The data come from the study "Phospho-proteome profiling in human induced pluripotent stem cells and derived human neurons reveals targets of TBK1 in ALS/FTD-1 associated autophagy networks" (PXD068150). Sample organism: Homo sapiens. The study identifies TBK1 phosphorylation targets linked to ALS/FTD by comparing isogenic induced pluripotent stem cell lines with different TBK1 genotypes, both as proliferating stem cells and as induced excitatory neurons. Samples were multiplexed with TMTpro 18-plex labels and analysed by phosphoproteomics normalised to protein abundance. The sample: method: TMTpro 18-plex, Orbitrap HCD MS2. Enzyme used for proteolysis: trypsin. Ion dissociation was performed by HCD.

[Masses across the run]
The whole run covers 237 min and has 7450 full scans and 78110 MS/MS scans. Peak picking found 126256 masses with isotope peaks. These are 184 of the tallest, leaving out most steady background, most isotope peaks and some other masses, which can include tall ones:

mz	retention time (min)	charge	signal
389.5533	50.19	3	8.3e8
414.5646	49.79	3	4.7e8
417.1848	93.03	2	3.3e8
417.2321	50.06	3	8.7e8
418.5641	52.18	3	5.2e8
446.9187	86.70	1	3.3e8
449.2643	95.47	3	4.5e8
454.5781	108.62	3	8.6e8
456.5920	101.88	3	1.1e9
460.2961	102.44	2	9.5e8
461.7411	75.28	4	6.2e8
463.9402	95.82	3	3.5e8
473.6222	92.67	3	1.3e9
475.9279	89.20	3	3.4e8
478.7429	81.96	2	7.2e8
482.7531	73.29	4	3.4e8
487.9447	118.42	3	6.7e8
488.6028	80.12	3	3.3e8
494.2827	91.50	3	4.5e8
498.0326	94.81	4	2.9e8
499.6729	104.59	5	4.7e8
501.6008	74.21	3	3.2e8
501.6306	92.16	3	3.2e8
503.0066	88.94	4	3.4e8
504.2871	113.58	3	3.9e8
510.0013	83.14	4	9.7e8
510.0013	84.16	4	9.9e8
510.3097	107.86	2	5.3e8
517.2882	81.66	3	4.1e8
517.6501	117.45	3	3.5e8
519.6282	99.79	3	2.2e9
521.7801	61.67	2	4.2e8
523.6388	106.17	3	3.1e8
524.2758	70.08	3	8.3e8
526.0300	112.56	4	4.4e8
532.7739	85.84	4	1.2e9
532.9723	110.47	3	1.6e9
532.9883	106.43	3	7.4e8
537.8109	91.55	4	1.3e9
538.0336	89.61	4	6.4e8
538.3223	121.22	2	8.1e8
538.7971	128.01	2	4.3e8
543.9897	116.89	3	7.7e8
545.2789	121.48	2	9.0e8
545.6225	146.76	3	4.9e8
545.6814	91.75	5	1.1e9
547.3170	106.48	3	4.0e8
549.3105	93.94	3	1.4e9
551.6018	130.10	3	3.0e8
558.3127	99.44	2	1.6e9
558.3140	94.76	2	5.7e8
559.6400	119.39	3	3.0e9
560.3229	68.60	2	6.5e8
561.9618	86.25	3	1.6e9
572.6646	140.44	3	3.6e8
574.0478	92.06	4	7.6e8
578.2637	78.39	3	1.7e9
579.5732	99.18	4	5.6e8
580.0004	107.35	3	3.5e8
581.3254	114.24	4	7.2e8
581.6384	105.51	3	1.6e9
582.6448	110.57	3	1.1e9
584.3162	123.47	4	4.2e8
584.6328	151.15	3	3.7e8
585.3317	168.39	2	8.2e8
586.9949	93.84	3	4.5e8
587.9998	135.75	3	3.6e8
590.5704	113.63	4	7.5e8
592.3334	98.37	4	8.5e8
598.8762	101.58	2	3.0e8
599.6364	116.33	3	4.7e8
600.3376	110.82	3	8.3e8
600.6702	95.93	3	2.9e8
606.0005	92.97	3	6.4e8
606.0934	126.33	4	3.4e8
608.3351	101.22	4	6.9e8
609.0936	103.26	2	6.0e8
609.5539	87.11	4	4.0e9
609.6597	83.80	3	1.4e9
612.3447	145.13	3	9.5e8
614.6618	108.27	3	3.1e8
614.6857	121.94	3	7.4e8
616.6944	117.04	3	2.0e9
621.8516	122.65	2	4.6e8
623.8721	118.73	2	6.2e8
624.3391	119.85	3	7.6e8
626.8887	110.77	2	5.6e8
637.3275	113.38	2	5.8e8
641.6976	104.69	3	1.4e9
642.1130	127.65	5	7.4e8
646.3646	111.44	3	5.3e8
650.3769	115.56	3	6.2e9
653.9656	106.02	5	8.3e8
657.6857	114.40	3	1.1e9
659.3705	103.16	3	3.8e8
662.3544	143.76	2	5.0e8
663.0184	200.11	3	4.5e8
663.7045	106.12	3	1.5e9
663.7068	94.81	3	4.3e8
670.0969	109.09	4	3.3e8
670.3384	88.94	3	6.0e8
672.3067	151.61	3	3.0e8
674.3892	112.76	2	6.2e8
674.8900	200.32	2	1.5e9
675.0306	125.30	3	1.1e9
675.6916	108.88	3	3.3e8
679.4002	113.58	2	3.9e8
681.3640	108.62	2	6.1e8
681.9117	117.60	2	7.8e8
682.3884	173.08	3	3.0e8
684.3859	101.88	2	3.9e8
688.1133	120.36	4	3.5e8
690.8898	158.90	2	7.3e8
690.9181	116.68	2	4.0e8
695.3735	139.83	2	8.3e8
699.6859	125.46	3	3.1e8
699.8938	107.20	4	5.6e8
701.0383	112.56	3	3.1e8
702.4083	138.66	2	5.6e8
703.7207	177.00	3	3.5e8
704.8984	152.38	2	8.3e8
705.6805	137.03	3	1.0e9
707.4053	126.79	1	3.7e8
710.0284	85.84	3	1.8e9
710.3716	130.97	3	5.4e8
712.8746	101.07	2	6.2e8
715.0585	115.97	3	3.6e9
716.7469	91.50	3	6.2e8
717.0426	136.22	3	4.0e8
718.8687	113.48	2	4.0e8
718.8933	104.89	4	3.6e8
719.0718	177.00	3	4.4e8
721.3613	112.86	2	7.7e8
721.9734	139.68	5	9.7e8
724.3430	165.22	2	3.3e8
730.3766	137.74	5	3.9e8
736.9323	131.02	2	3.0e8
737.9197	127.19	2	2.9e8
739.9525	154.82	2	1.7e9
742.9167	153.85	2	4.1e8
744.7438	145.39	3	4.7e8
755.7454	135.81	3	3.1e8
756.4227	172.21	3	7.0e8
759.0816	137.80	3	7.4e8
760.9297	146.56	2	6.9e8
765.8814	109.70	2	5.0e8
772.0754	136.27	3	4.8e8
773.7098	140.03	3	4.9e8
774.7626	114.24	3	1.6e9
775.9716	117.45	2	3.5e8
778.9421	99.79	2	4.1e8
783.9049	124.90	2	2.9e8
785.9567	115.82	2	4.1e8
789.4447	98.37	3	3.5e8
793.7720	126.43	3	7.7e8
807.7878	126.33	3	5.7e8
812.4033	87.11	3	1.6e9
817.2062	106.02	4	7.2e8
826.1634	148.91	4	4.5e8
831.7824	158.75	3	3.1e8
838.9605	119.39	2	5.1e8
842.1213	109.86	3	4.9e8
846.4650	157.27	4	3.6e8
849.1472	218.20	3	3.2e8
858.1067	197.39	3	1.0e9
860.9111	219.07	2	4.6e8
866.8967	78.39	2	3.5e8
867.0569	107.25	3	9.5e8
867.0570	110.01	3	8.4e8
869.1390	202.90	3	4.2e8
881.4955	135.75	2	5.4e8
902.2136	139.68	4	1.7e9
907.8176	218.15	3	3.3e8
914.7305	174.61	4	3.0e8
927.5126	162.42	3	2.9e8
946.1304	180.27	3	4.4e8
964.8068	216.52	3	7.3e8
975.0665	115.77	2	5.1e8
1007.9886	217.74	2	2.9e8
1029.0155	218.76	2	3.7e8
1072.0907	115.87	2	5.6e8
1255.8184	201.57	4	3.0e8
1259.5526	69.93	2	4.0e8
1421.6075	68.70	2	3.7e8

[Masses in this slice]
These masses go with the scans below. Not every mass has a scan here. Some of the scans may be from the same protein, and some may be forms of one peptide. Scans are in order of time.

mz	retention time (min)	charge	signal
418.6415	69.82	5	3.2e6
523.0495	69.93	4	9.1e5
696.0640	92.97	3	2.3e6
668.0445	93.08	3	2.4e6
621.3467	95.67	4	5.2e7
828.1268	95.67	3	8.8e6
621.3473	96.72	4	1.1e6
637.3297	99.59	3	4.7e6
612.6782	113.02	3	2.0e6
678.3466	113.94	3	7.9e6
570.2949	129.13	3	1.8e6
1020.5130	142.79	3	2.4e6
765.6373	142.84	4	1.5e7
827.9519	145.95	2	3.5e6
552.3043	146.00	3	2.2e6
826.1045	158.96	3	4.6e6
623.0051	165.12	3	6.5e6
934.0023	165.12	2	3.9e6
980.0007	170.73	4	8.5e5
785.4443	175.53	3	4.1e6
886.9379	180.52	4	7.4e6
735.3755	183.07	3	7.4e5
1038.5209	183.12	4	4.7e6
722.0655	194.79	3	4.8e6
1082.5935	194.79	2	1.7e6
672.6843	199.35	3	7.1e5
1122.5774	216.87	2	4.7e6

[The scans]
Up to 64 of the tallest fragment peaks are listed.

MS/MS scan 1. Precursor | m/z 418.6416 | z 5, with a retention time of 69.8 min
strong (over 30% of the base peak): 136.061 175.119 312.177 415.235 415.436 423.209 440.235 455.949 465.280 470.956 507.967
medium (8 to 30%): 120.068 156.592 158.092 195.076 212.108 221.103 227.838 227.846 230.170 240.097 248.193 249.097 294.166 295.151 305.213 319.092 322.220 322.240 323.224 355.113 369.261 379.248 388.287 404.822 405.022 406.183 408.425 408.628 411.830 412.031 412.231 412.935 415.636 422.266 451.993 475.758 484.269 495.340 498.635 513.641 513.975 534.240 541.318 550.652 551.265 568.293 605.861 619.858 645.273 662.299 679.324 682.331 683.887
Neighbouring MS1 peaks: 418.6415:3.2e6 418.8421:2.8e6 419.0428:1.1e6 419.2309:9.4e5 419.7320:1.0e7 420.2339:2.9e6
Annotation: 175.119: y1 +R | 312.177: y2 +H | 156.592: y2²⁺ | 440.235: y3 +Q | 568.293: y4 +Q | 369.261: b1²⁺ +(tmtpro)-K(tmtpro) | 379.248: b4³⁺ +LRE | 422.266: b5³⁺ +E | 465.280: b6³⁺ +E | 507.967: b7³⁺ +Q | 550.652: b8³⁺ +Q | 158.092: y1-NH3 | 294.166: y2-H2O | 295.151: y2-NH3 | 423.209: y3-NH3 | 212.108: y3-NH3²⁺ | 551.265: y4-NH3 | 679.324: y5-NH3 | 495.340: b3-NH3²⁺ | 415.235: p-NH3⁵⁺ | 305.213: whole tag | 415.436: p-NH3⁵⁺+i | 415.636: p-NH3⁵⁺+2i
Rank 1: (tmtpro)-K(tmtpro)LREEEQQQHR [98%]
Protein: Inner nuclear membrane protein Man1 (LEMD3, Q9Y2U8)

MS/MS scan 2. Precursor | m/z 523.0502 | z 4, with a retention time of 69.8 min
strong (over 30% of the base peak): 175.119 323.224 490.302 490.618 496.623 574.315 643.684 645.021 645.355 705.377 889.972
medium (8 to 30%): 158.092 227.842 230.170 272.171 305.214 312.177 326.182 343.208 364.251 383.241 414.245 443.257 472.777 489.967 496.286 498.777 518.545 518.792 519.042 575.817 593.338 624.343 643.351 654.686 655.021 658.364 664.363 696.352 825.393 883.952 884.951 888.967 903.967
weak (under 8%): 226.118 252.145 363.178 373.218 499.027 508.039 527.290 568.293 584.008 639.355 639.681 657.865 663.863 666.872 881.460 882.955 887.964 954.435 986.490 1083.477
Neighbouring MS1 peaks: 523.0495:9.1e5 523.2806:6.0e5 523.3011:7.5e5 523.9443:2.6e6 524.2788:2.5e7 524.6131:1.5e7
Same neutral mass as scan 1, at another charge and at about the same time. The peaks in common include scan 1's y1, y2 and y4.
Annotation: 175.119: y1 +R | 312.177: y2 +H | 568.293: y4 +QQ | 696.352: y5 +Q | 825.393: y6 +E | 954.435: y7 +E | 1083.477: y8 +E | 593.338: b9³⁺ | 158.092: y1-NH3 | 518.545: p-H2O⁴⁺ | 518.792: p-NH3⁴⁺ | 305.214: whole tag | 519.042: p-NH3⁴⁺+i
Rank 1: (tmtpro)-K(tmtpro)LREEEQQQHR [99%]
Protein: Inner nuclear membrane protein Man1 (LEMD3, Q9Y2U8)

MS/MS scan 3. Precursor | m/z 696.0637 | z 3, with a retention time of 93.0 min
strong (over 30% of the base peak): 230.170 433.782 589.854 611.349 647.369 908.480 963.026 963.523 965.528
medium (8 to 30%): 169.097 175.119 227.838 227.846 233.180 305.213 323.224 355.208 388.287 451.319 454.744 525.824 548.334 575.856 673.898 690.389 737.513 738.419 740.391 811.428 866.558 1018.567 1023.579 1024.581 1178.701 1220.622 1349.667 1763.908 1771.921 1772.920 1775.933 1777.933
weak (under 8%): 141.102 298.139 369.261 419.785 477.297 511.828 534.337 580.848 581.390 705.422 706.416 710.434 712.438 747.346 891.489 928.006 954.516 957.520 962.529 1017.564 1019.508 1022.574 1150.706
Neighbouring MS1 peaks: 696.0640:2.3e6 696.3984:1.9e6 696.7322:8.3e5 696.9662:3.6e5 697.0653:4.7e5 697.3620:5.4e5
Annotation: 451.319: y1 +K(tmtpro) | 611.349: y2 +C(cam) | 740.391: y3 +E | 811.428: y4 +A | 908.480: y5 +P | 454.744: y5²⁺ | 1220.622: y8 +PSQ | 1349.667: y9 +E | 737.513: b1 +(tmtpro)-K(tmtpro) | 369.261: b1²⁺ | 866.558: b2 +E | 433.782: b2²⁺ | 525.824: b4²⁺ +PS | 1178.701: b5 +Q | 589.854: b5²⁺ | 673.898: b7²⁺ +PA | 738.419: b8²⁺ +E | 1019.508: y6-NH3 | 580.848: b5-H2O²⁺ | 1150.706: a5 | 690.389: p-NH3³⁺ | 141.102: internal-PA-CO | 169.097: internal-PA | 298.139: internal-PAE | 305.213: whole tag
Rank 1: (tmtpro)-K(tmtpro)EPSQPAEC(cam)K(tmtpro) [99%]
Protein: a variant or close relative of Nucleosome assembly protein 1-like 1 (NAP1L1, P55209)

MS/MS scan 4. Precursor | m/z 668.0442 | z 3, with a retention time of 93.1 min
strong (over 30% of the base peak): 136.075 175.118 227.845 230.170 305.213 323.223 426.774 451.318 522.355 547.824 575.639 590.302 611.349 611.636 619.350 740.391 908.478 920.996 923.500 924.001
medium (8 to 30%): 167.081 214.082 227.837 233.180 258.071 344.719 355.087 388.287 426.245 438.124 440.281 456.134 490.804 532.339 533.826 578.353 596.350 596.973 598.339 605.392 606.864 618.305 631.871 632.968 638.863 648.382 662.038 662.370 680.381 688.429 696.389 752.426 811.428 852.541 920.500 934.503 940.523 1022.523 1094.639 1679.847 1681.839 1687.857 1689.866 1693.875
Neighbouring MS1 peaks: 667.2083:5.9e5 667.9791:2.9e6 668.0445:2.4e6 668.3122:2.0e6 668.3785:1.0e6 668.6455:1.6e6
Annotation: 451.318: y1 +K(tmtpro) | 611.349: y2 +C(cam) | 740.391: y3 +E | 811.428: y4 +A | 908.478: y5 +P | 1022.523: y6 +N | 852.541: b2 +(tmtpro)-K(tmtpro)D | 426.774: b2²⁺ | 490.804: b3²⁺ +Q | 1094.639: b4 +N | 547.824: b4²⁺ | 596.350: b5²⁺ +P | 631.871: b6²⁺ +A | 696.389: b7²⁺ +E | 662.038: p-H2O³⁺ | 662.370: p-NH3³⁺ | 305.213: whole tag
Rank 1: (tmtpro)-K(tmtpro)DQNPAEC(cam)K(tmtpro) [99%]
Protein: Nucleosome assembly protein 1-like 1 (NAP1L1, P55209)

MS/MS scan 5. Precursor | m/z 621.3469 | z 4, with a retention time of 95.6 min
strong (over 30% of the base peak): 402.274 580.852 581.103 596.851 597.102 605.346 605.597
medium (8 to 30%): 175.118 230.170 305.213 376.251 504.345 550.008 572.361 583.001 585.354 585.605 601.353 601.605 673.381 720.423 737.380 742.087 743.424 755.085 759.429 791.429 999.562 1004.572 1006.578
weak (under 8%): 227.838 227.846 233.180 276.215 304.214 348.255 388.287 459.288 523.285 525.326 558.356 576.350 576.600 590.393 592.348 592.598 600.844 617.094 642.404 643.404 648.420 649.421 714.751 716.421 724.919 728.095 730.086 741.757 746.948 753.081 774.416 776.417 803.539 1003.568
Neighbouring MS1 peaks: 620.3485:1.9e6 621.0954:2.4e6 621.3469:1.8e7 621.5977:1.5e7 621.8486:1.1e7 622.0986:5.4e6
Annotation: 175.118: y1 +R | 304.214: y2²⁺ +K(tmtpro) | 803.539: y4 +PV | 402.274: y4²⁺ | 376.251: b1 +(tmtpro)-A | 523.285: b2 +M(ox) | 737.380: b4 +VD | 590.393: y2-NH3 | 459.288: b2-CH4SO | 558.356: b3-CH4SO | 673.381: b4-CH4SO | 791.429: b9-H3PO4²⁺ | 348.255: a1 | 596.851: p-H3PO4⁴⁺ | 605.346: p-CH4SO⁴⁺ | 617.094: p-NH3⁴⁺ | 305.213: whole tag | 597.102: p-H3PO4⁴⁺+i | 605.597: p-CH4SO⁴⁺+i
Rank 1: (tmtpro)-AM(ox)VDSQQK(tmtpro)S(ph)PVK(tmtpro)R [80%]; (tmtpro)-AM(ox)VDS(ph)QQK(tmtpro)SPVK(tmtpro)R [20%]
Protein: Dystonin (DST, Q03001)

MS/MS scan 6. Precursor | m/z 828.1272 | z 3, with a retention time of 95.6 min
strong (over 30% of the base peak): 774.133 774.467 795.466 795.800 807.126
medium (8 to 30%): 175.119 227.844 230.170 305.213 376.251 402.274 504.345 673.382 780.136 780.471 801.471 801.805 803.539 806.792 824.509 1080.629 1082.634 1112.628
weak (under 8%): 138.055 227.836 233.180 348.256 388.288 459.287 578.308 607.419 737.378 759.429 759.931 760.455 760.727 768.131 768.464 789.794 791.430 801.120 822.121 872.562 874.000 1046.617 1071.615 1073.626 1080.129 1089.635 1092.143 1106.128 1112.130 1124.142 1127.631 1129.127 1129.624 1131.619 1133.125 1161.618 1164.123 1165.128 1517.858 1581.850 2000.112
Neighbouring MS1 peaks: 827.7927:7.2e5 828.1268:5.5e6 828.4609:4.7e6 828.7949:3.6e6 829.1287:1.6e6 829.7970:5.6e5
Annotation: 175.119: y1 +R | 607.419: y2 +K(tmtpro) | 803.539: y4 +PV | 402.274: y4²⁺ | 376.251: b1 +(tmtpro)-A | 737.378: b4 +M(ox)VD | 872.562: y5-H3PO4 | 824.509: y9-H3PO4²⁺ | 459.287: b2-CH4SO | 673.382: b4-CH4SO | 1581.850: b9-H3PO4 | 791.430: b9-H3PO4²⁺ | 348.256: a1 | 795.466: p-H3PO4³⁺ | 806.792: p-CH4SO³⁺ | 822.121: p-H2O³⁺ | 305.213: whole tag | 795.800: p-H3PO4³⁺+i | 807.126: p-CH4SO³⁺+i
Rank 1: (tmtpro)-AM(ox)VDSQQK(tmtpro)S(ph)PVK(tmtpro)R [95%]
Protein: Dystonin (DST, Q03001)

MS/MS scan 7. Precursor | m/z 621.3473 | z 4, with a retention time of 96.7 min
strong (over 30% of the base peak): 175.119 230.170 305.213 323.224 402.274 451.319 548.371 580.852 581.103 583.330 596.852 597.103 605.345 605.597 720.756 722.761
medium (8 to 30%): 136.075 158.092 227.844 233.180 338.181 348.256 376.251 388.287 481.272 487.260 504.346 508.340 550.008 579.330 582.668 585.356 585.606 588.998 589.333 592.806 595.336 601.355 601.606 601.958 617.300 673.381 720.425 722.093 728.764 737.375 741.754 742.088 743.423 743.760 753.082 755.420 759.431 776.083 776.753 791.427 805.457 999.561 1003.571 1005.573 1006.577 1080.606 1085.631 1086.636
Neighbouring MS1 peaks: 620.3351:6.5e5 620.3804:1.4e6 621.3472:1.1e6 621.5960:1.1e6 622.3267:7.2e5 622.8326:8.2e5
The same neutral mass as scan 6, at another charge. The peaks in common include that scan's b1, b4, y1 and y4²⁺.
Annotation: 175.119: y1 +R | 402.274: y4²⁺ +PVK(tmtpro) | 582.668: y9³⁺ | 376.251: b1 +(tmtpro)-A | 737.375: b4 +M(ox)VD | 158.092: y1-NH3 | 673.381: b4-CH4SO | 791.427: b9-H3PO4²⁺ | 348.256: a1 | 596.852: p-H3PO4⁴⁺ | 605.345: p-CH4SO⁴⁺ | 305.213: whole tag | 597.103: p-H3PO4⁴⁺+i | 605.597: p-CH4SO⁴⁺+i
Rank 1: (tmtpro)-AM(ox)VDSQQK(tmtpro)S(ph)PVK(tmtpro)R [70%]; (tmtpro)-AM(ox)VDS(ph)QQK(tmtpro)SPVK(tmtpro)R [20%]
Protein: Dystonin (DST, Q03001)

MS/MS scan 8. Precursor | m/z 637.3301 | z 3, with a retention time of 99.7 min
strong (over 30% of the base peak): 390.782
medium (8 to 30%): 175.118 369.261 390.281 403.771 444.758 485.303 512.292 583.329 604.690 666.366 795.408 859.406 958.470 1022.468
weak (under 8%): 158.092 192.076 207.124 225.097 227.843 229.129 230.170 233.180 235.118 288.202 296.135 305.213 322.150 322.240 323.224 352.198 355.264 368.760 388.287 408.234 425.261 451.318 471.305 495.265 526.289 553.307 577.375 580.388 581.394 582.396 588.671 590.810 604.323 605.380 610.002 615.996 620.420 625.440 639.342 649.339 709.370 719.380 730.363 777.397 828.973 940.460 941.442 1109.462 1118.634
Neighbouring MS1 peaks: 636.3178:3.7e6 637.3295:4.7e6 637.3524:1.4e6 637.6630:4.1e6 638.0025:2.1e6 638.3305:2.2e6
Annotation: 175.118: y1 +R | 288.202: y2 +L | 425.261: y3 +H | 512.292: y4 +S | 583.329: y5 +A | 730.363: y6 +M(ox) | 859.406: y7 +E | 1022.468: y8 +Y | 369.261: b1²⁺ +(tmtpro)-K(tmtpro) | 444.758: b2²⁺ +C(triox) | 526.289: b3²⁺ +Y | 590.810: b4²⁺ +E | 158.092: y1-NH3 | 408.234: y3-NH3 | 495.265: y4-NH3 | 666.366: y6-CH4SO | 795.408: y7-CH4SO | 958.470: y8-CH4SO | 1109.462: y9-CH4SO | 615.996: p-CH4SO³⁺ | 296.135: internal-ASH | 305.213: whole tag
Rank 1: (tmtpro)-K(tmtpro)C(triox)YEM(ox)ASHLR [90%]
Protein: Profilin-1 (PFN1, P07737)

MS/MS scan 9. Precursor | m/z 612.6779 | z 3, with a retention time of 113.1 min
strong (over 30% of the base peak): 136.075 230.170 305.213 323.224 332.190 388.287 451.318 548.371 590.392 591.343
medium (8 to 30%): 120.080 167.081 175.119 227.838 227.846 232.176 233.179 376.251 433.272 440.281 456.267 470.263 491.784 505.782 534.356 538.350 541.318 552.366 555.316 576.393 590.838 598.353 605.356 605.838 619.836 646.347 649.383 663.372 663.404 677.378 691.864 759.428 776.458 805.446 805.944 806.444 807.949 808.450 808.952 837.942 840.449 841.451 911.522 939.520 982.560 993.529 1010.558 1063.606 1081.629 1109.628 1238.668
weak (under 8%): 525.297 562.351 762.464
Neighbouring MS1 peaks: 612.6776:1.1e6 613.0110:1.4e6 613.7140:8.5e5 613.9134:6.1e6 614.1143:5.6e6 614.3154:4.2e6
Annotation: 451.318: y1 +K(tmtpro) | 598.353: y2 +M(ox) | 663.372: b3 +(tmtpro)-RSD | 332.190: b3²⁺ | 776.458: b4 +L | 939.520: b5 +Y | 470.263: b5²⁺ | 1010.558: b6 +A | 505.782: b6²⁺ | 1109.628: b7 +V | 555.316: b7²⁺ | 1238.668: b8 +E | 619.836: b8²⁺ | 534.356: y2-CH4SO | 762.464: y4-CH4SO | 808.450: y4-H2O | 646.347: b3-NH3 | 759.428: b4-NH3 | 993.529: b6-NH3 | 911.522: a5 | 982.560: a6 | 1081.629: a7 | 591.343: p-CH4SO³⁺ | 136.075: imm Y | 305.213: whole tag
Rank 1: (tmtpro)-RSDLYAVEM(ox)K(tmtpro) [99%]
Protein: Omega-amidase NIT2 (NIT2, Q9NQR4)

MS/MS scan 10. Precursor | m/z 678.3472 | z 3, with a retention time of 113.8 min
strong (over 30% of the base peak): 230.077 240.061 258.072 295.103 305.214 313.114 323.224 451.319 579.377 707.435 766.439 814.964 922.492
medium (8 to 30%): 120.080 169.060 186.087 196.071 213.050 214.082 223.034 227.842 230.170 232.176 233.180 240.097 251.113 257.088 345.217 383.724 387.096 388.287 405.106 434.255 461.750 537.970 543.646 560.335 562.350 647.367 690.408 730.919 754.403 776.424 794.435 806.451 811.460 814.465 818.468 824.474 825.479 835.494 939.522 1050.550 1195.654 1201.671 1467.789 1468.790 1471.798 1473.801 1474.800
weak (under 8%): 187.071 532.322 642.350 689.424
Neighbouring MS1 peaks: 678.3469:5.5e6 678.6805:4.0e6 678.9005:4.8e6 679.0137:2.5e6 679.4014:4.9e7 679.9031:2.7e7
Annotation: nothing assigned
Rank 1: none found

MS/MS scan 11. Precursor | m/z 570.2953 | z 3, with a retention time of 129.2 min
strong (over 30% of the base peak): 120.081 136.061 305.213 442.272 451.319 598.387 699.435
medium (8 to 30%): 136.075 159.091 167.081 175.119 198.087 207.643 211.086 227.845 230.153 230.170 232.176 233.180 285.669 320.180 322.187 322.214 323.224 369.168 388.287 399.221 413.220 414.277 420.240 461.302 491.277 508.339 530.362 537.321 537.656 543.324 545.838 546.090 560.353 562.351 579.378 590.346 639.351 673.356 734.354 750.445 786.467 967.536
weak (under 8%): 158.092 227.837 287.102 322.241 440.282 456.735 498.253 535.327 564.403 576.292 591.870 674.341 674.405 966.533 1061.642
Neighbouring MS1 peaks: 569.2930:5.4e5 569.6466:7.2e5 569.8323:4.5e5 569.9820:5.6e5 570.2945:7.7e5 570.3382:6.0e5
Annotation: 451.319: y1 +K(tmtpro) | 598.387: y2 +F | 699.435: y3 +T | 786.467: y4 +S | 442.272: b1 +(tmtpro)-H | 285.669: b2²⁺ +Q | 369.168: b3²⁺ +S(ph) | 639.351: b3-H3PO4 | 320.180: b3-H3PO4²⁺ | 413.220: b4-H3PO4²⁺ | 456.735: b5-H3PO4²⁺ | 414.277: a1 | 120.081: imm F | 159.091: imm W | 305.213: whole tag
Rank 1: (tmtpro)-HQS(ph)WSTFK(tmtpro) [98%]
Protein: Adhesion G protein-coupled receptor B2 (ADGRB2, O60241)

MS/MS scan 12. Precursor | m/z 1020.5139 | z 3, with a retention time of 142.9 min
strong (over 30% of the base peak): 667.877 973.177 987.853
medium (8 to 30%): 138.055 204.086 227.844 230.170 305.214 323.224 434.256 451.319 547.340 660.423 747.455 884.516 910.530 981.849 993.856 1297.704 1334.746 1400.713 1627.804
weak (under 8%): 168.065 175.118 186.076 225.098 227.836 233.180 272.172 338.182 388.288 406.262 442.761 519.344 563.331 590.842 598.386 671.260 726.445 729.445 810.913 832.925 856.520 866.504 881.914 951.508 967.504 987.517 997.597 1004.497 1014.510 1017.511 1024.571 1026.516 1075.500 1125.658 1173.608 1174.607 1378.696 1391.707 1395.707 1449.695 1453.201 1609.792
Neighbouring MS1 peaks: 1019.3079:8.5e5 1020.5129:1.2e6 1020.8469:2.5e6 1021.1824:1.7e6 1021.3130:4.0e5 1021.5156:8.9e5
Annotation: 451.319: y1 +K(tmtpro) | 598.386: y2 +F | 726.445: y3 +Q | 910.530: y5 +PS | 1024.571: y6 +N | 590.842: y7²⁺ +R | 1334.746: y9 +PG | 667.877: y9²⁺ | 881.914: y12²⁺ +C(cam)TS(ph) | 434.256: b1 +(tmtpro)-E | 547.340: b2 +I | 660.423: b3 +L | 747.455: b4 +S | 884.516: b5 +H | 442.761: b5²⁺ | 997.597: b6 +L | 1125.658: b7 +Q | 563.331: b7²⁺ | 1297.704: b9 +GD | 1075.500: b16²⁺ | 832.925: y12-H3PO4²⁺ | 729.445: b4-H2O | 866.504: b5-H2O | 1627.804: b12-H3PO4 | 1026.516: b16-H3PO4²⁺ | 406.262: a1 | 519.344: a2 | 856.520: a5 | 987.853: p-H3PO4³⁺ | 1014.510: p-H2O³⁺ | 225.098: internal-SH | 338.182: internal-LSH | 305.214: whole tag
Rank 1: (tmtpro)-EILSHLQGDC(cam)TS(ph)PGRNPSQFK(tmtpro) [95%]
Protein: Sialidase-3 (NEU3, Q9UQ49)

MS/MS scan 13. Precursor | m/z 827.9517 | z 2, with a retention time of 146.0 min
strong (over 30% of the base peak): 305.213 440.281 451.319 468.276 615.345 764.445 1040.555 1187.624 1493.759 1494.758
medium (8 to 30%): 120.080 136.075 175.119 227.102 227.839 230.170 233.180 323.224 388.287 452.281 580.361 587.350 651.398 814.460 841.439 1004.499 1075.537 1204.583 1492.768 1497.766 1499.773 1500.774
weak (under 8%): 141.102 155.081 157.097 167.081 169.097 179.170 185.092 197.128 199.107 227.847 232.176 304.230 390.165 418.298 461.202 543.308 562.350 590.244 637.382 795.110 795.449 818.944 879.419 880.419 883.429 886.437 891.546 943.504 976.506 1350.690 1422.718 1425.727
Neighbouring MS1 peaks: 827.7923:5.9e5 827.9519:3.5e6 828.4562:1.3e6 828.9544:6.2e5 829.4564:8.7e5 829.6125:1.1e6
Annotation: 451.319: y1 +K(tmtpro) | 580.361: y2 +E | 651.398: y3 +A | 814.460: y4 +Y | 943.504: y5 +E | 1040.555: y6 +P | 1187.624: y7 +F | 468.276: b1 +(tmtpro)-Y | 615.345: b2 +F | 841.439: b4 +PE | 1004.499: b5 +Y | 1075.537: b6 +A | 1204.583: b7 +E | 562.350: y2-H2O | 440.281: a1 | 587.350: a2 | 976.506: a5 | 818.944: p-H2O²⁺ | 199.107: internal-PE-CO | 227.102: internal-PE | 390.165: internal-PEY | 461.202: internal-PEYA | 590.244: internal-PEYAE | 120.080: imm F | 136.075: imm Y | 305.213: whole tag
Rank 1: (tmtpro)-YFPEYAEK(tmtpro) [99%]
Protein: Omega-amidase NIT2 (NIT2, Q9NQR4)

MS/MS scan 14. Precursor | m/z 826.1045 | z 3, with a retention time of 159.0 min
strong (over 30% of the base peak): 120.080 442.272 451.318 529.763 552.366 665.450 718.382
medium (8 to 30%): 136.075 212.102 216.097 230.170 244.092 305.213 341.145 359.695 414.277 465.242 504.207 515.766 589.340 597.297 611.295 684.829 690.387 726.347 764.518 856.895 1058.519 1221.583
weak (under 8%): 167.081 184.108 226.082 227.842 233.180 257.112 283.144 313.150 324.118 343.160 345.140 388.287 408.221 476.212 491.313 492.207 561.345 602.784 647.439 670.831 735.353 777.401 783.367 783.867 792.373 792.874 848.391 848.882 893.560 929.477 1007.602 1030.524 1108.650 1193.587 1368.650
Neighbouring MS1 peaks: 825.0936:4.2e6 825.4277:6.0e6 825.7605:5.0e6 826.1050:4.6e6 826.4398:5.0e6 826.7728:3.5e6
Annotation: 451.318: y1 +K(tmtpro) | 552.366: y2 +T | 665.450: y3 +L | 764.518: y4 +V | 893.560: y5 +E | 1007.602: y6 +N | 1108.650: y7 +T | 442.272: b1 +(tmtpro)-H | 589.340: b2 +F | 718.382: b3 +E | 359.695: b3²⁺ | 408.221: b4²⁺ +P | 929.477: b5 +N | 465.242: b5²⁺ | 1058.519: b6 +E | 529.763: b6²⁺ | 1221.583: b7 +Y | 611.295: b7²⁺ | 1368.650: b8 +F | 684.829: b8²⁺ | 735.353: b9²⁺ +T | 792.373: b10²⁺ +N | 856.895: b11²⁺ +E | 647.439: y3-H2O | 602.784: b7-NH3²⁺ | 726.347: b9-H2O²⁺ | 783.367: b10-H2O²⁺ | 783.867: b10-NH3²⁺ | 414.277: a1 | 561.345: a2 | 690.387: a3 | 1030.524: a6 | 1193.587: a7 | 184.108: internal-PN-CO | 212.102: internal-PN | 216.097: internal-TN | 226.082: internal-NE-H2O | 244.092: internal-NE | 341.145: internal-EPN | 343.160: internal-NEV | 345.140: internal-TNE | 492.207: internal-FTNE | 504.207: internal-PNEY | 120.080: imm F | 136.075: imm Y | 305.213: whole tag | 792.874: b10²⁺+i
Rank 1: (tmtpro)-HFEPNEYFTNEVLTK(tmtpro) [99%]
Protein: Nucleosome assembly protein 1-like 1 (NAP1L1, P55209)

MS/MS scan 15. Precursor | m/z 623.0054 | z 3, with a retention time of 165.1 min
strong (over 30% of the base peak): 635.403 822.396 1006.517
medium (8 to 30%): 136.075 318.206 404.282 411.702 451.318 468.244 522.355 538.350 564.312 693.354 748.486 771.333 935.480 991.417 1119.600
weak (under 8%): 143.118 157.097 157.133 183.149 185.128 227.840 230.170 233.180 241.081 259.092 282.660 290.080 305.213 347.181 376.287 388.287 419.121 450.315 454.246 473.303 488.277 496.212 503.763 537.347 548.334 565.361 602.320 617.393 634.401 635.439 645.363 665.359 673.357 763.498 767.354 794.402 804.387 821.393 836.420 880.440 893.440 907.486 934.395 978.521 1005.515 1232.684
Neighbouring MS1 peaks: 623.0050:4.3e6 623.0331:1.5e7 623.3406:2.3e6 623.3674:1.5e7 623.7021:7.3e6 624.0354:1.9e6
Annotation: 451.318: y1 +K(tmtpro) | 522.355: y2 +A | 635.439: y3 +L | 763.498: y5 +GA | 771.333: b4 | 934.395: b5 +Y | 991.417: b6 +G | 488.277: b2-H3PO4 | 602.320: b3-H3PO4 | 673.357: b4-H3PO4 | 836.420: b5-H3PO4 | 893.440: b6-H3PO4 | 1006.517: b7-H3PO4 | 136.075: imm Y | 305.213: whole tag
Rank 1: (tmtpro)-NS(ph)NAYGIGALAK(tmtpro) [99%]
Protein: Protein FAM131B (FAM131B, Q86XD5)

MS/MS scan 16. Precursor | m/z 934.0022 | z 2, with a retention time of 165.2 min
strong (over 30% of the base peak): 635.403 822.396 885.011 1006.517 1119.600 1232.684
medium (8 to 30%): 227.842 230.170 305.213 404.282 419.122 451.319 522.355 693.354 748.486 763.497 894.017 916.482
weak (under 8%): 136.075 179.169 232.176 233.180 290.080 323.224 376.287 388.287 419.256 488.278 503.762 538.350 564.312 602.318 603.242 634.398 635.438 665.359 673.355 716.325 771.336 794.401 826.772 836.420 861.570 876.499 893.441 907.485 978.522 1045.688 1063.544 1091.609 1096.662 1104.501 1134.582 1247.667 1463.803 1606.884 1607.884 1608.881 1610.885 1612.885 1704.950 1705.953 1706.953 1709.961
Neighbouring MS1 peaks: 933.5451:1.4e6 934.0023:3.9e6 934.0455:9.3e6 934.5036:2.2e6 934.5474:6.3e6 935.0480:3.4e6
The same neutral mass as scan 15, in a different charge state and at about the same time. The peaks in common include scan 15's b4, y1, y2, y3 and y5.
Annotation: 451.319: y1 +K(tmtpro) | 522.355: y2 +A | 635.438: y3 +L | 763.497: y5 +GA | 1096.662: y8 +YGI | 419.256: b1 +(tmtpro)-N | 771.336: b4 +S(ph)NA | 1104.501: b7 +YGI | 488.278: b2-H3PO4 | 602.318: b3-H3PO4 | 673.355: b4-H3PO4 | 836.420: b5-H3PO4 | 893.441: b6-H3PO4 | 1006.517: b7-H3PO4 | 1063.544: b8-H3PO4 | 1134.582: b9-H3PO4 | 1247.667: b10-H3PO4 | 885.011: p-H3PO4²⁺ | 136.075: imm Y | 305.213: whole tag
Rank 1: (tmtpro)-NS(ph)NAYGIGALAK(tmtpro) [99%]
Protein: Protein FAM131B (FAM131B, Q86XD5)

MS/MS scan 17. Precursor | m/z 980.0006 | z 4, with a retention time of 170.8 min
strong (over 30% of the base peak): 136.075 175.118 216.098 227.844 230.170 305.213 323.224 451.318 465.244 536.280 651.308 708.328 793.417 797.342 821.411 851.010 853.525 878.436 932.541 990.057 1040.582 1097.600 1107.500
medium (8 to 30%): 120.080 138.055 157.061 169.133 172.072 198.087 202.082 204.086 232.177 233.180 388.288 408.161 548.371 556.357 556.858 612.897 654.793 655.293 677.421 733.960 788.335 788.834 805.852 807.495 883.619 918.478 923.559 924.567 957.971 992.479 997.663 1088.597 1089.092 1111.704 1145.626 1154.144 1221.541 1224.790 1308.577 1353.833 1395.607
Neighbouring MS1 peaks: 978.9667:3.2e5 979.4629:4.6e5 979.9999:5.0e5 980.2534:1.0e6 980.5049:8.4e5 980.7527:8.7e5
Annotation: 451.318: y1 +K(tmtpro) | 883.619: y2 +K(tmtpro) | 997.663: y3 +N | 1111.704: y4 +N | 556.357: y4²⁺ | 1224.790: y5 +I | 612.897: y5²⁺ | 1353.833: y6 +E | 677.421: y6²⁺ | 733.960: y7²⁺ +L | 807.495: y8²⁺ +F | 851.010: y9²⁺ +S | 932.541: y10²⁺ +Y | 990.057: y11²⁺ +D | 1040.582: y12²⁺ +T | 1097.600: y13²⁺ +N | 1154.144: y14²⁺ +L | 465.244: b1 +(tmtpro)-C(cam) | 536.280: b2 +A | 651.308: b3 +N(deam) | 708.328: b4 +G | 821.411: b5 +L | 878.436: b6 +G | 992.479: b7 +N | 1107.500: b8 +D | 1221.541: b9 +N | 1308.577: b10 +S | 1395.607: b11 +S | 1088.597: y13-H2O²⁺ | 1089.092: y13-NH3²⁺ | 1145.626: y14-NH3²⁺ | 793.417: a5 | 172.072: internal-GN | 198.087: internal-NT-H2O | 202.082: internal-NS | 216.098: internal-NT | 120.080: imm F | 136.075: imm Y | 305.213: whole tag | 556.858: y4²⁺+i
Rank 1: (tmtpro)-C(cam)AN(deam)GLGNDNSSNTLNTDYSFLEINNK(tmtpro)K(tmtpro) [99%]
Protein: Dystonin (DST, Q03001)

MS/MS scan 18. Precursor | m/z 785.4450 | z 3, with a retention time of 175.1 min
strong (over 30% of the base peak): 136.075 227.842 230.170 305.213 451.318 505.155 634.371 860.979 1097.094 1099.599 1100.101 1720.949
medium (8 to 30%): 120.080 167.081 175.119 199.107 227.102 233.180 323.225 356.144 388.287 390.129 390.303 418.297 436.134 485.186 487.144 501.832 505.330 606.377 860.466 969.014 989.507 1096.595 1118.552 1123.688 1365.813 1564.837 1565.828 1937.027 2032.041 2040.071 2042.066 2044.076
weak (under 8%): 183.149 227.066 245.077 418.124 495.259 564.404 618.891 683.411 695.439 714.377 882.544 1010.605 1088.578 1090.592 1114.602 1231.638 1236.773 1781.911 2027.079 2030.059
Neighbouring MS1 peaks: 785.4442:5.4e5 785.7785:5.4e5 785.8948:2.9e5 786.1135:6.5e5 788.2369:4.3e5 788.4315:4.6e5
Annotation: 175.119: y1 +R | 882.544: y4 +QFK(tmtpro) | 1010.605: y5 +Q | 1123.688: y6 +L | 1236.773: y7 +L | 618.891: y7²⁺ | 1365.813: y8 +E | 683.411: y8²⁺ | 1720.949: y11 +PEE | 860.979: y11²⁺ | 1937.027: y13 +SE | 969.014: y13²⁺ | 418.297: b1 +(tmtpro)-L | 505.330: b2 +S | 634.371: b3 +E | 860.466: b5 +PE | 989.507: b6 +E | 1118.552: b7 +E | 1231.638: b8 +L | 390.303: a1 | 606.377: a3 | 356.144: internal-EPE | 485.186: internal-EPEE | 120.080: imm F | 305.213: whole tag
Rank 1: (tmtpro)-LSEPEEELLQQFK(tmtpro)R [99%]
Protein: Inner nuclear membrane protein Man1 (LEMD3, Q9Y2U8)

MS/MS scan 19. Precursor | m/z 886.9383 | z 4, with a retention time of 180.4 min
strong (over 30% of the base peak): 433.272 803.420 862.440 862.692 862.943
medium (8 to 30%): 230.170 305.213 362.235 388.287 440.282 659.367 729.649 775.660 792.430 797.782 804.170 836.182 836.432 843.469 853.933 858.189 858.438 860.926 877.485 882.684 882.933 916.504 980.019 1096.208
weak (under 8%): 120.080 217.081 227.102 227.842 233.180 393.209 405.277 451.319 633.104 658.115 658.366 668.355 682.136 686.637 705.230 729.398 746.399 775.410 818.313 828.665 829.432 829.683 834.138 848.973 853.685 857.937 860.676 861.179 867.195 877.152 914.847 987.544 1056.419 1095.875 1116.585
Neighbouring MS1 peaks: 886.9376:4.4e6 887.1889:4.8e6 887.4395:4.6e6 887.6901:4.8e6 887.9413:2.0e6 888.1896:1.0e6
Annotation: nothing assigned
Rank 1: unassigned

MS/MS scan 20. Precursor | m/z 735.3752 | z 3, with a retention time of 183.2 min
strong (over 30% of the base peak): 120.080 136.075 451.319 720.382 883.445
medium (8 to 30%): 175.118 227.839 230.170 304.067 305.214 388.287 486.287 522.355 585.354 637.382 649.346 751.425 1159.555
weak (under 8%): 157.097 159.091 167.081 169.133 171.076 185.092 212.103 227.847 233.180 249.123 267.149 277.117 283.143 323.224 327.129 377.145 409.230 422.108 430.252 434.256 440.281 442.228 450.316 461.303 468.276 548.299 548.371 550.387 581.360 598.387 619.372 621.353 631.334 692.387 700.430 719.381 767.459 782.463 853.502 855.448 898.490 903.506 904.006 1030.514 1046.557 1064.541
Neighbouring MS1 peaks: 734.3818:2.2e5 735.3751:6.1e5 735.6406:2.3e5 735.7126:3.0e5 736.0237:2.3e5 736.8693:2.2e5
Annotation: 451.319: y1 +K(tmtpro) | 522.355: y2 +A | 637.382: y3 +D | 751.425: y4 +N | 898.490: y5 +F | 434.256: b1 +(tmtpro)-E | 548.299: b2 +N | 649.346: b3 +T | 720.382: b4 +A | 883.445: b5 +Y | 1030.514: b6 +F | 1159.555: b7 +E | 619.372: y3-H2O | 631.334: b3-H2O | 621.353: a3 | 692.387: a4 | 855.448: a5 | 249.123: internal-FE-CO | 277.117: internal-FE | 377.145: internal-FND | 120.080: imm F | 136.075: imm Y | 305.214: whole tag
Rank 1: (tmtpro)-ENTAYFEFFNDAK(tmtpro) [99%]
Protein: Dystonin (DST, Q03001)

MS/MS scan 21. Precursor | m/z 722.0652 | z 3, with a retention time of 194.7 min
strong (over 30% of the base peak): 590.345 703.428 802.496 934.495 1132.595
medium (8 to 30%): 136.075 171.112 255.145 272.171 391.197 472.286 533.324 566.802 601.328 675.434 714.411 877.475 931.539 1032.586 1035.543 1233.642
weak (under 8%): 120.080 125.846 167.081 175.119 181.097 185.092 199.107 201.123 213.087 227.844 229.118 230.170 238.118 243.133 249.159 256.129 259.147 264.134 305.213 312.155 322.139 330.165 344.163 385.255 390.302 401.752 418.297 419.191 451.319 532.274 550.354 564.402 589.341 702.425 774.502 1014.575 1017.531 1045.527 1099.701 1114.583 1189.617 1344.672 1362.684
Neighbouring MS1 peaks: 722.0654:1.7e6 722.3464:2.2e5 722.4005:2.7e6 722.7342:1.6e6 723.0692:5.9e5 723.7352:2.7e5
Annotation: 175.119: y1 +R | 272.171: y2 +P | 385.255: y3 +L | 472.286: y4 +S | 601.328: y5 +E | 714.411: y6 +I | 877.475: y7 +Y | 934.495: y8 +G | 1035.543: y9 +T | 1132.595: y10 +P | 566.802: y10²⁺ | 1233.642: y11 +T | 1362.684: y12 +E | 418.297: b1 +(tmtpro)-L | 533.324: b2 +D | 590.345: b3 +G | 703.428: b4 +L | 802.496: b5 +V | 931.539: b6 +E | 1032.586: b7 +T | 255.145: y2-NH3 | 1017.531: y9-H2O | 1114.583: y10-H2O | 1344.672: y12-H2O | 1014.575: b7-H2O | 390.302: a1 | 675.434: a4 | 774.502: a5 | 171.112: internal-GL | 181.097: internal-TP-H2O | 199.107: internal-TP | 201.123: internal-SL | 229.118: internal-VE | 238.118: internal-PTG-H2O | 243.133: internal-IE | 256.129: internal-PTG | 312.155: internal-VET-H2O | 322.139: internal-TGY | 330.165: internal-VET | 419.191: internal-PTGY | 532.274: internal-PTGYI | 136.075: imm Y | 305.213: whole tag
Rank 1: (tmtpro)-LDGLVETPTGYIESLPR [99%]
Protein: Nucleosome assembly protein 1-like 1 (NAP1L1, P55209)

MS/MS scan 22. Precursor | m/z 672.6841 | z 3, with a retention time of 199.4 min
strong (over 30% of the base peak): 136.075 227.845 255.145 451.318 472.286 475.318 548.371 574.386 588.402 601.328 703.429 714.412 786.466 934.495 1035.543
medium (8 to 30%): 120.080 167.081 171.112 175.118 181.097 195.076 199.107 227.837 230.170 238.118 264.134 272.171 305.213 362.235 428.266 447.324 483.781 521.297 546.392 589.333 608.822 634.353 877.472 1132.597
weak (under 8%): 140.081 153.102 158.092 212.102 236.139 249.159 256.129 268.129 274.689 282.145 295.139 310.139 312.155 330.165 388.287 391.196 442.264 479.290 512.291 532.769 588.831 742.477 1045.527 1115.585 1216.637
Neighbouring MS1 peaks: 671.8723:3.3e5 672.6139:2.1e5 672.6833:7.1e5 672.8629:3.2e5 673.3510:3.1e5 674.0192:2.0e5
Against scan 21, this peptide measures about 148.14 Da lighter. Recurring here: that scan's y2, y4, y5, y6, y7, y8, y9 and y10.
Annotation: 175.118: y1 +R | 272.171: y2 +P | 472.286: y4 +SL | 601.328: y5 +E | 714.412: y6 +I | 877.472: y7 +Y | 934.495: y8 +G | 1035.543: y9 +T | 1132.597: y10 +P | 362.235: b1 +(tmtpro)-G | 475.318: b2 +L | 574.386: b3 +V | 703.429: b4 +E | 158.092: y1-NH3 | 255.145: y2-NH3 | 786.466: b5-H3PO4 | 447.324: a2 | 546.392: a3 | 171.112: internal-PT-CO | 181.097: internal-PT-H2O | 199.107: internal-PT | 238.118: internal-PTG-H2O | 256.129: internal-PTG | 312.155: internal-IES-H2O | 330.165: internal-IES | 136.075: imm Y | 305.213: whole tag
Rank 1: (tmtpro)-GLVET(ph)PTGYIESLPR [99%]
Protein: Nucleosome assembly protein 1-like 1 (NAP1L1, P55209)

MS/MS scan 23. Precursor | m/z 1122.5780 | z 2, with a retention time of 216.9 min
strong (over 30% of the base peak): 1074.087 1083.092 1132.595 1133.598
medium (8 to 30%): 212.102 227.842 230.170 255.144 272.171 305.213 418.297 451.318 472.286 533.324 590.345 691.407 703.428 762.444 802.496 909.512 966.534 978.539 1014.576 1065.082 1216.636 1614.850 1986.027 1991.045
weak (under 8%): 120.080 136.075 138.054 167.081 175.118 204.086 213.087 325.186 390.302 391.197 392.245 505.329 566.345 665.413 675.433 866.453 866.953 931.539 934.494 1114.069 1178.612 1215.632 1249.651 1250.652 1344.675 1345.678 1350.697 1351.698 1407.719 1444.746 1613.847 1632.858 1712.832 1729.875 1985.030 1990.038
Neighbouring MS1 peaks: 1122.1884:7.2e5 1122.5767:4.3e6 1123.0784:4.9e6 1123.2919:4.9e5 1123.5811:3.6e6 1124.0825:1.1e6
Against scan 21, this peptide measures about 79.97 Da heavier. Recurring here: that scan's b4, b5, b6, y1, y2, y4, y8 and y10.
Annotation: 175.118: y1 +R | 272.171: y2 +P | 472.286: y4 +SL | 934.494: y8 | 1132.595: y10 +PT | 418.297: b1 +(tmtpro)-L | 533.324: b2 +D | 590.345: b3 +G | 703.428: b4 +L | 802.496: b5 +V | 931.539: b6 +E | 255.144: y2-NH3 | 1215.632: y11-H3PO4 | 1344.675: y12-H3PO4 | 1613.847: y15-H3PO4 | 1014.576: b7-H3PO4 | 390.302: a1 | 505.329: a2 | 675.433: a4 | 1114.069: p-NH3²⁺ | 136.075: imm Y | 305.213: whole tag | 1133.598: y10+i | 1216.636: y11-H3PO4+i
Rank 1: (tmtpro)-LDGLVET(ph)PTGYIESLPR [99%]
Protein: Nucleosome assembly protein 1-like 1 (NAP1L1, P55209)

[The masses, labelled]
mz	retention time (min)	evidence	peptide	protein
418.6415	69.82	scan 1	(tmtpro)-K(tmtpro)LREEEQQQHR	LEMD3
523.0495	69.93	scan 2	(tmtpro)-K(tmtpro)LREEEQQQHR	LEMD3
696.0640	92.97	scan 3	(tmtpro)-K(tmtpro)EPSQPAEC(cam)K(tmtpro)	a variant or close relative of NAP1L1
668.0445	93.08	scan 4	(tmtpro)-K(tmtpro)DQNPAEC(cam)K(tmtpro)	NAP1L1
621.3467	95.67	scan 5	(tmtpro)-AM(ox)VDSQQK(tmtpro)S(ph)PVK(tmtpro)R (site uncertain)	DST
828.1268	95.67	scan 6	(tmtpro)-AM(ox)VDSQQK(tmtpro)S(ph)PVK(tmtpro)R	DST
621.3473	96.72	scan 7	(tmtpro)-AM(ox)VDSQQK(tmtpro)S(ph)PVK(tmtpro)R (site uncertain)	DST
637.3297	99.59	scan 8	(tmtpro)-K(tmtpro)C(triox)YEM(ox)ASHLR	PFN1
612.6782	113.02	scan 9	(tmtpro)-RSDLYAVEM(ox)K(tmtpro)	NIT2
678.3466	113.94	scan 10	unknown	-
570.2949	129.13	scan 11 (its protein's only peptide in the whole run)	(tmtpro)-HQS(ph)WSTFK(tmtpro)	ADGRB2 (rests on one peptide)
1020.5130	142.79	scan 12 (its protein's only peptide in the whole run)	(tmtpro)-EILSHLQGDC(cam)TS(ph)PGRNPSQFK(tmtpro)	NEU3 (rests on one peptide)
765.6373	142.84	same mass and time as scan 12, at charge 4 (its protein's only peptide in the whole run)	(tmtpro)-EILSHLQGDC(cam)TS(ph)PGRNPSQFK(tmtpro)	NEU3 (rests on one peptide)
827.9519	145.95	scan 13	(tmtpro)-YFPEYAEK(tmtpro)	NIT2
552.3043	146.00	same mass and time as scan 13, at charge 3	(tmtpro)-YFPEYAEK(tmtpro)	NIT2
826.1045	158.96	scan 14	(tmtpro)-HFEPNEYFTNEVLTK(tmtpro)	NAP1L1
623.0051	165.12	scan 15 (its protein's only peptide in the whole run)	(tmtpro)-NS(ph)NAYGIGALAK(tmtpro)	FAM131B (rests on one peptide)
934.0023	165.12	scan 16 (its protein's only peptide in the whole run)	(tmtpro)-NS(ph)NAYGIGALAK(tmtpro)	FAM131B (rests on one peptide)
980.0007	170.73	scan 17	(tmtpro)-C(cam)AN(deam)GLGNDNSSNTLNTDYSFLEINNK(tmtpro)K(tmtpro)	DST
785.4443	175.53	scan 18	(tmtpro)-LSEPEEELLQQFK(tmtpro)R	LEMD3
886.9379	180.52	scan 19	unknown	-
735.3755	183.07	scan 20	(tmtpro)-ENTAYFEFFNDAK(tmtpro)	DST
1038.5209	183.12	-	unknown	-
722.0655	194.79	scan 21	(tmtpro)-LDGLVETPTGYIESLPR	NAP1L1
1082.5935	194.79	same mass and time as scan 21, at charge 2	(tmtpro)-LDGLVETPTGYIESLPR	NAP1L1
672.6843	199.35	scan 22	(tmtpro)-GLVET(ph)PTGYIESLPR	NAP1L1
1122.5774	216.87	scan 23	(tmtpro)-LDGLVET(ph)PTGYIESLPR	NAP1L1

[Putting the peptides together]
- Scans 1, 2 and 18: 2 peptides of Inner nuclear membrane protein Man1 (LEMD3, Q9Y2U8). These scans cover residues 45-55 and 446-459 of its 911 residues.
- Scans 3, 4, 14, 21, 22 and 23: 5 peptides of Nucleosome assembly protein 1-like 1 (NAP1L1, P55209) or of its close relatives.
- Scans 5, 6, 7, 17 and 20: 3 peptides of Dystonin (DST, Q03001). These scans cover residues 803-815, 1374-1386 and 3083-3109 of its 7570 residues.
- Scans 9 and 13: 2 peptides of Omega-amidase NIT2 (NIT2, Q9NQR4). These scans cover residues 53-60 and 265-274 of its 276 residues.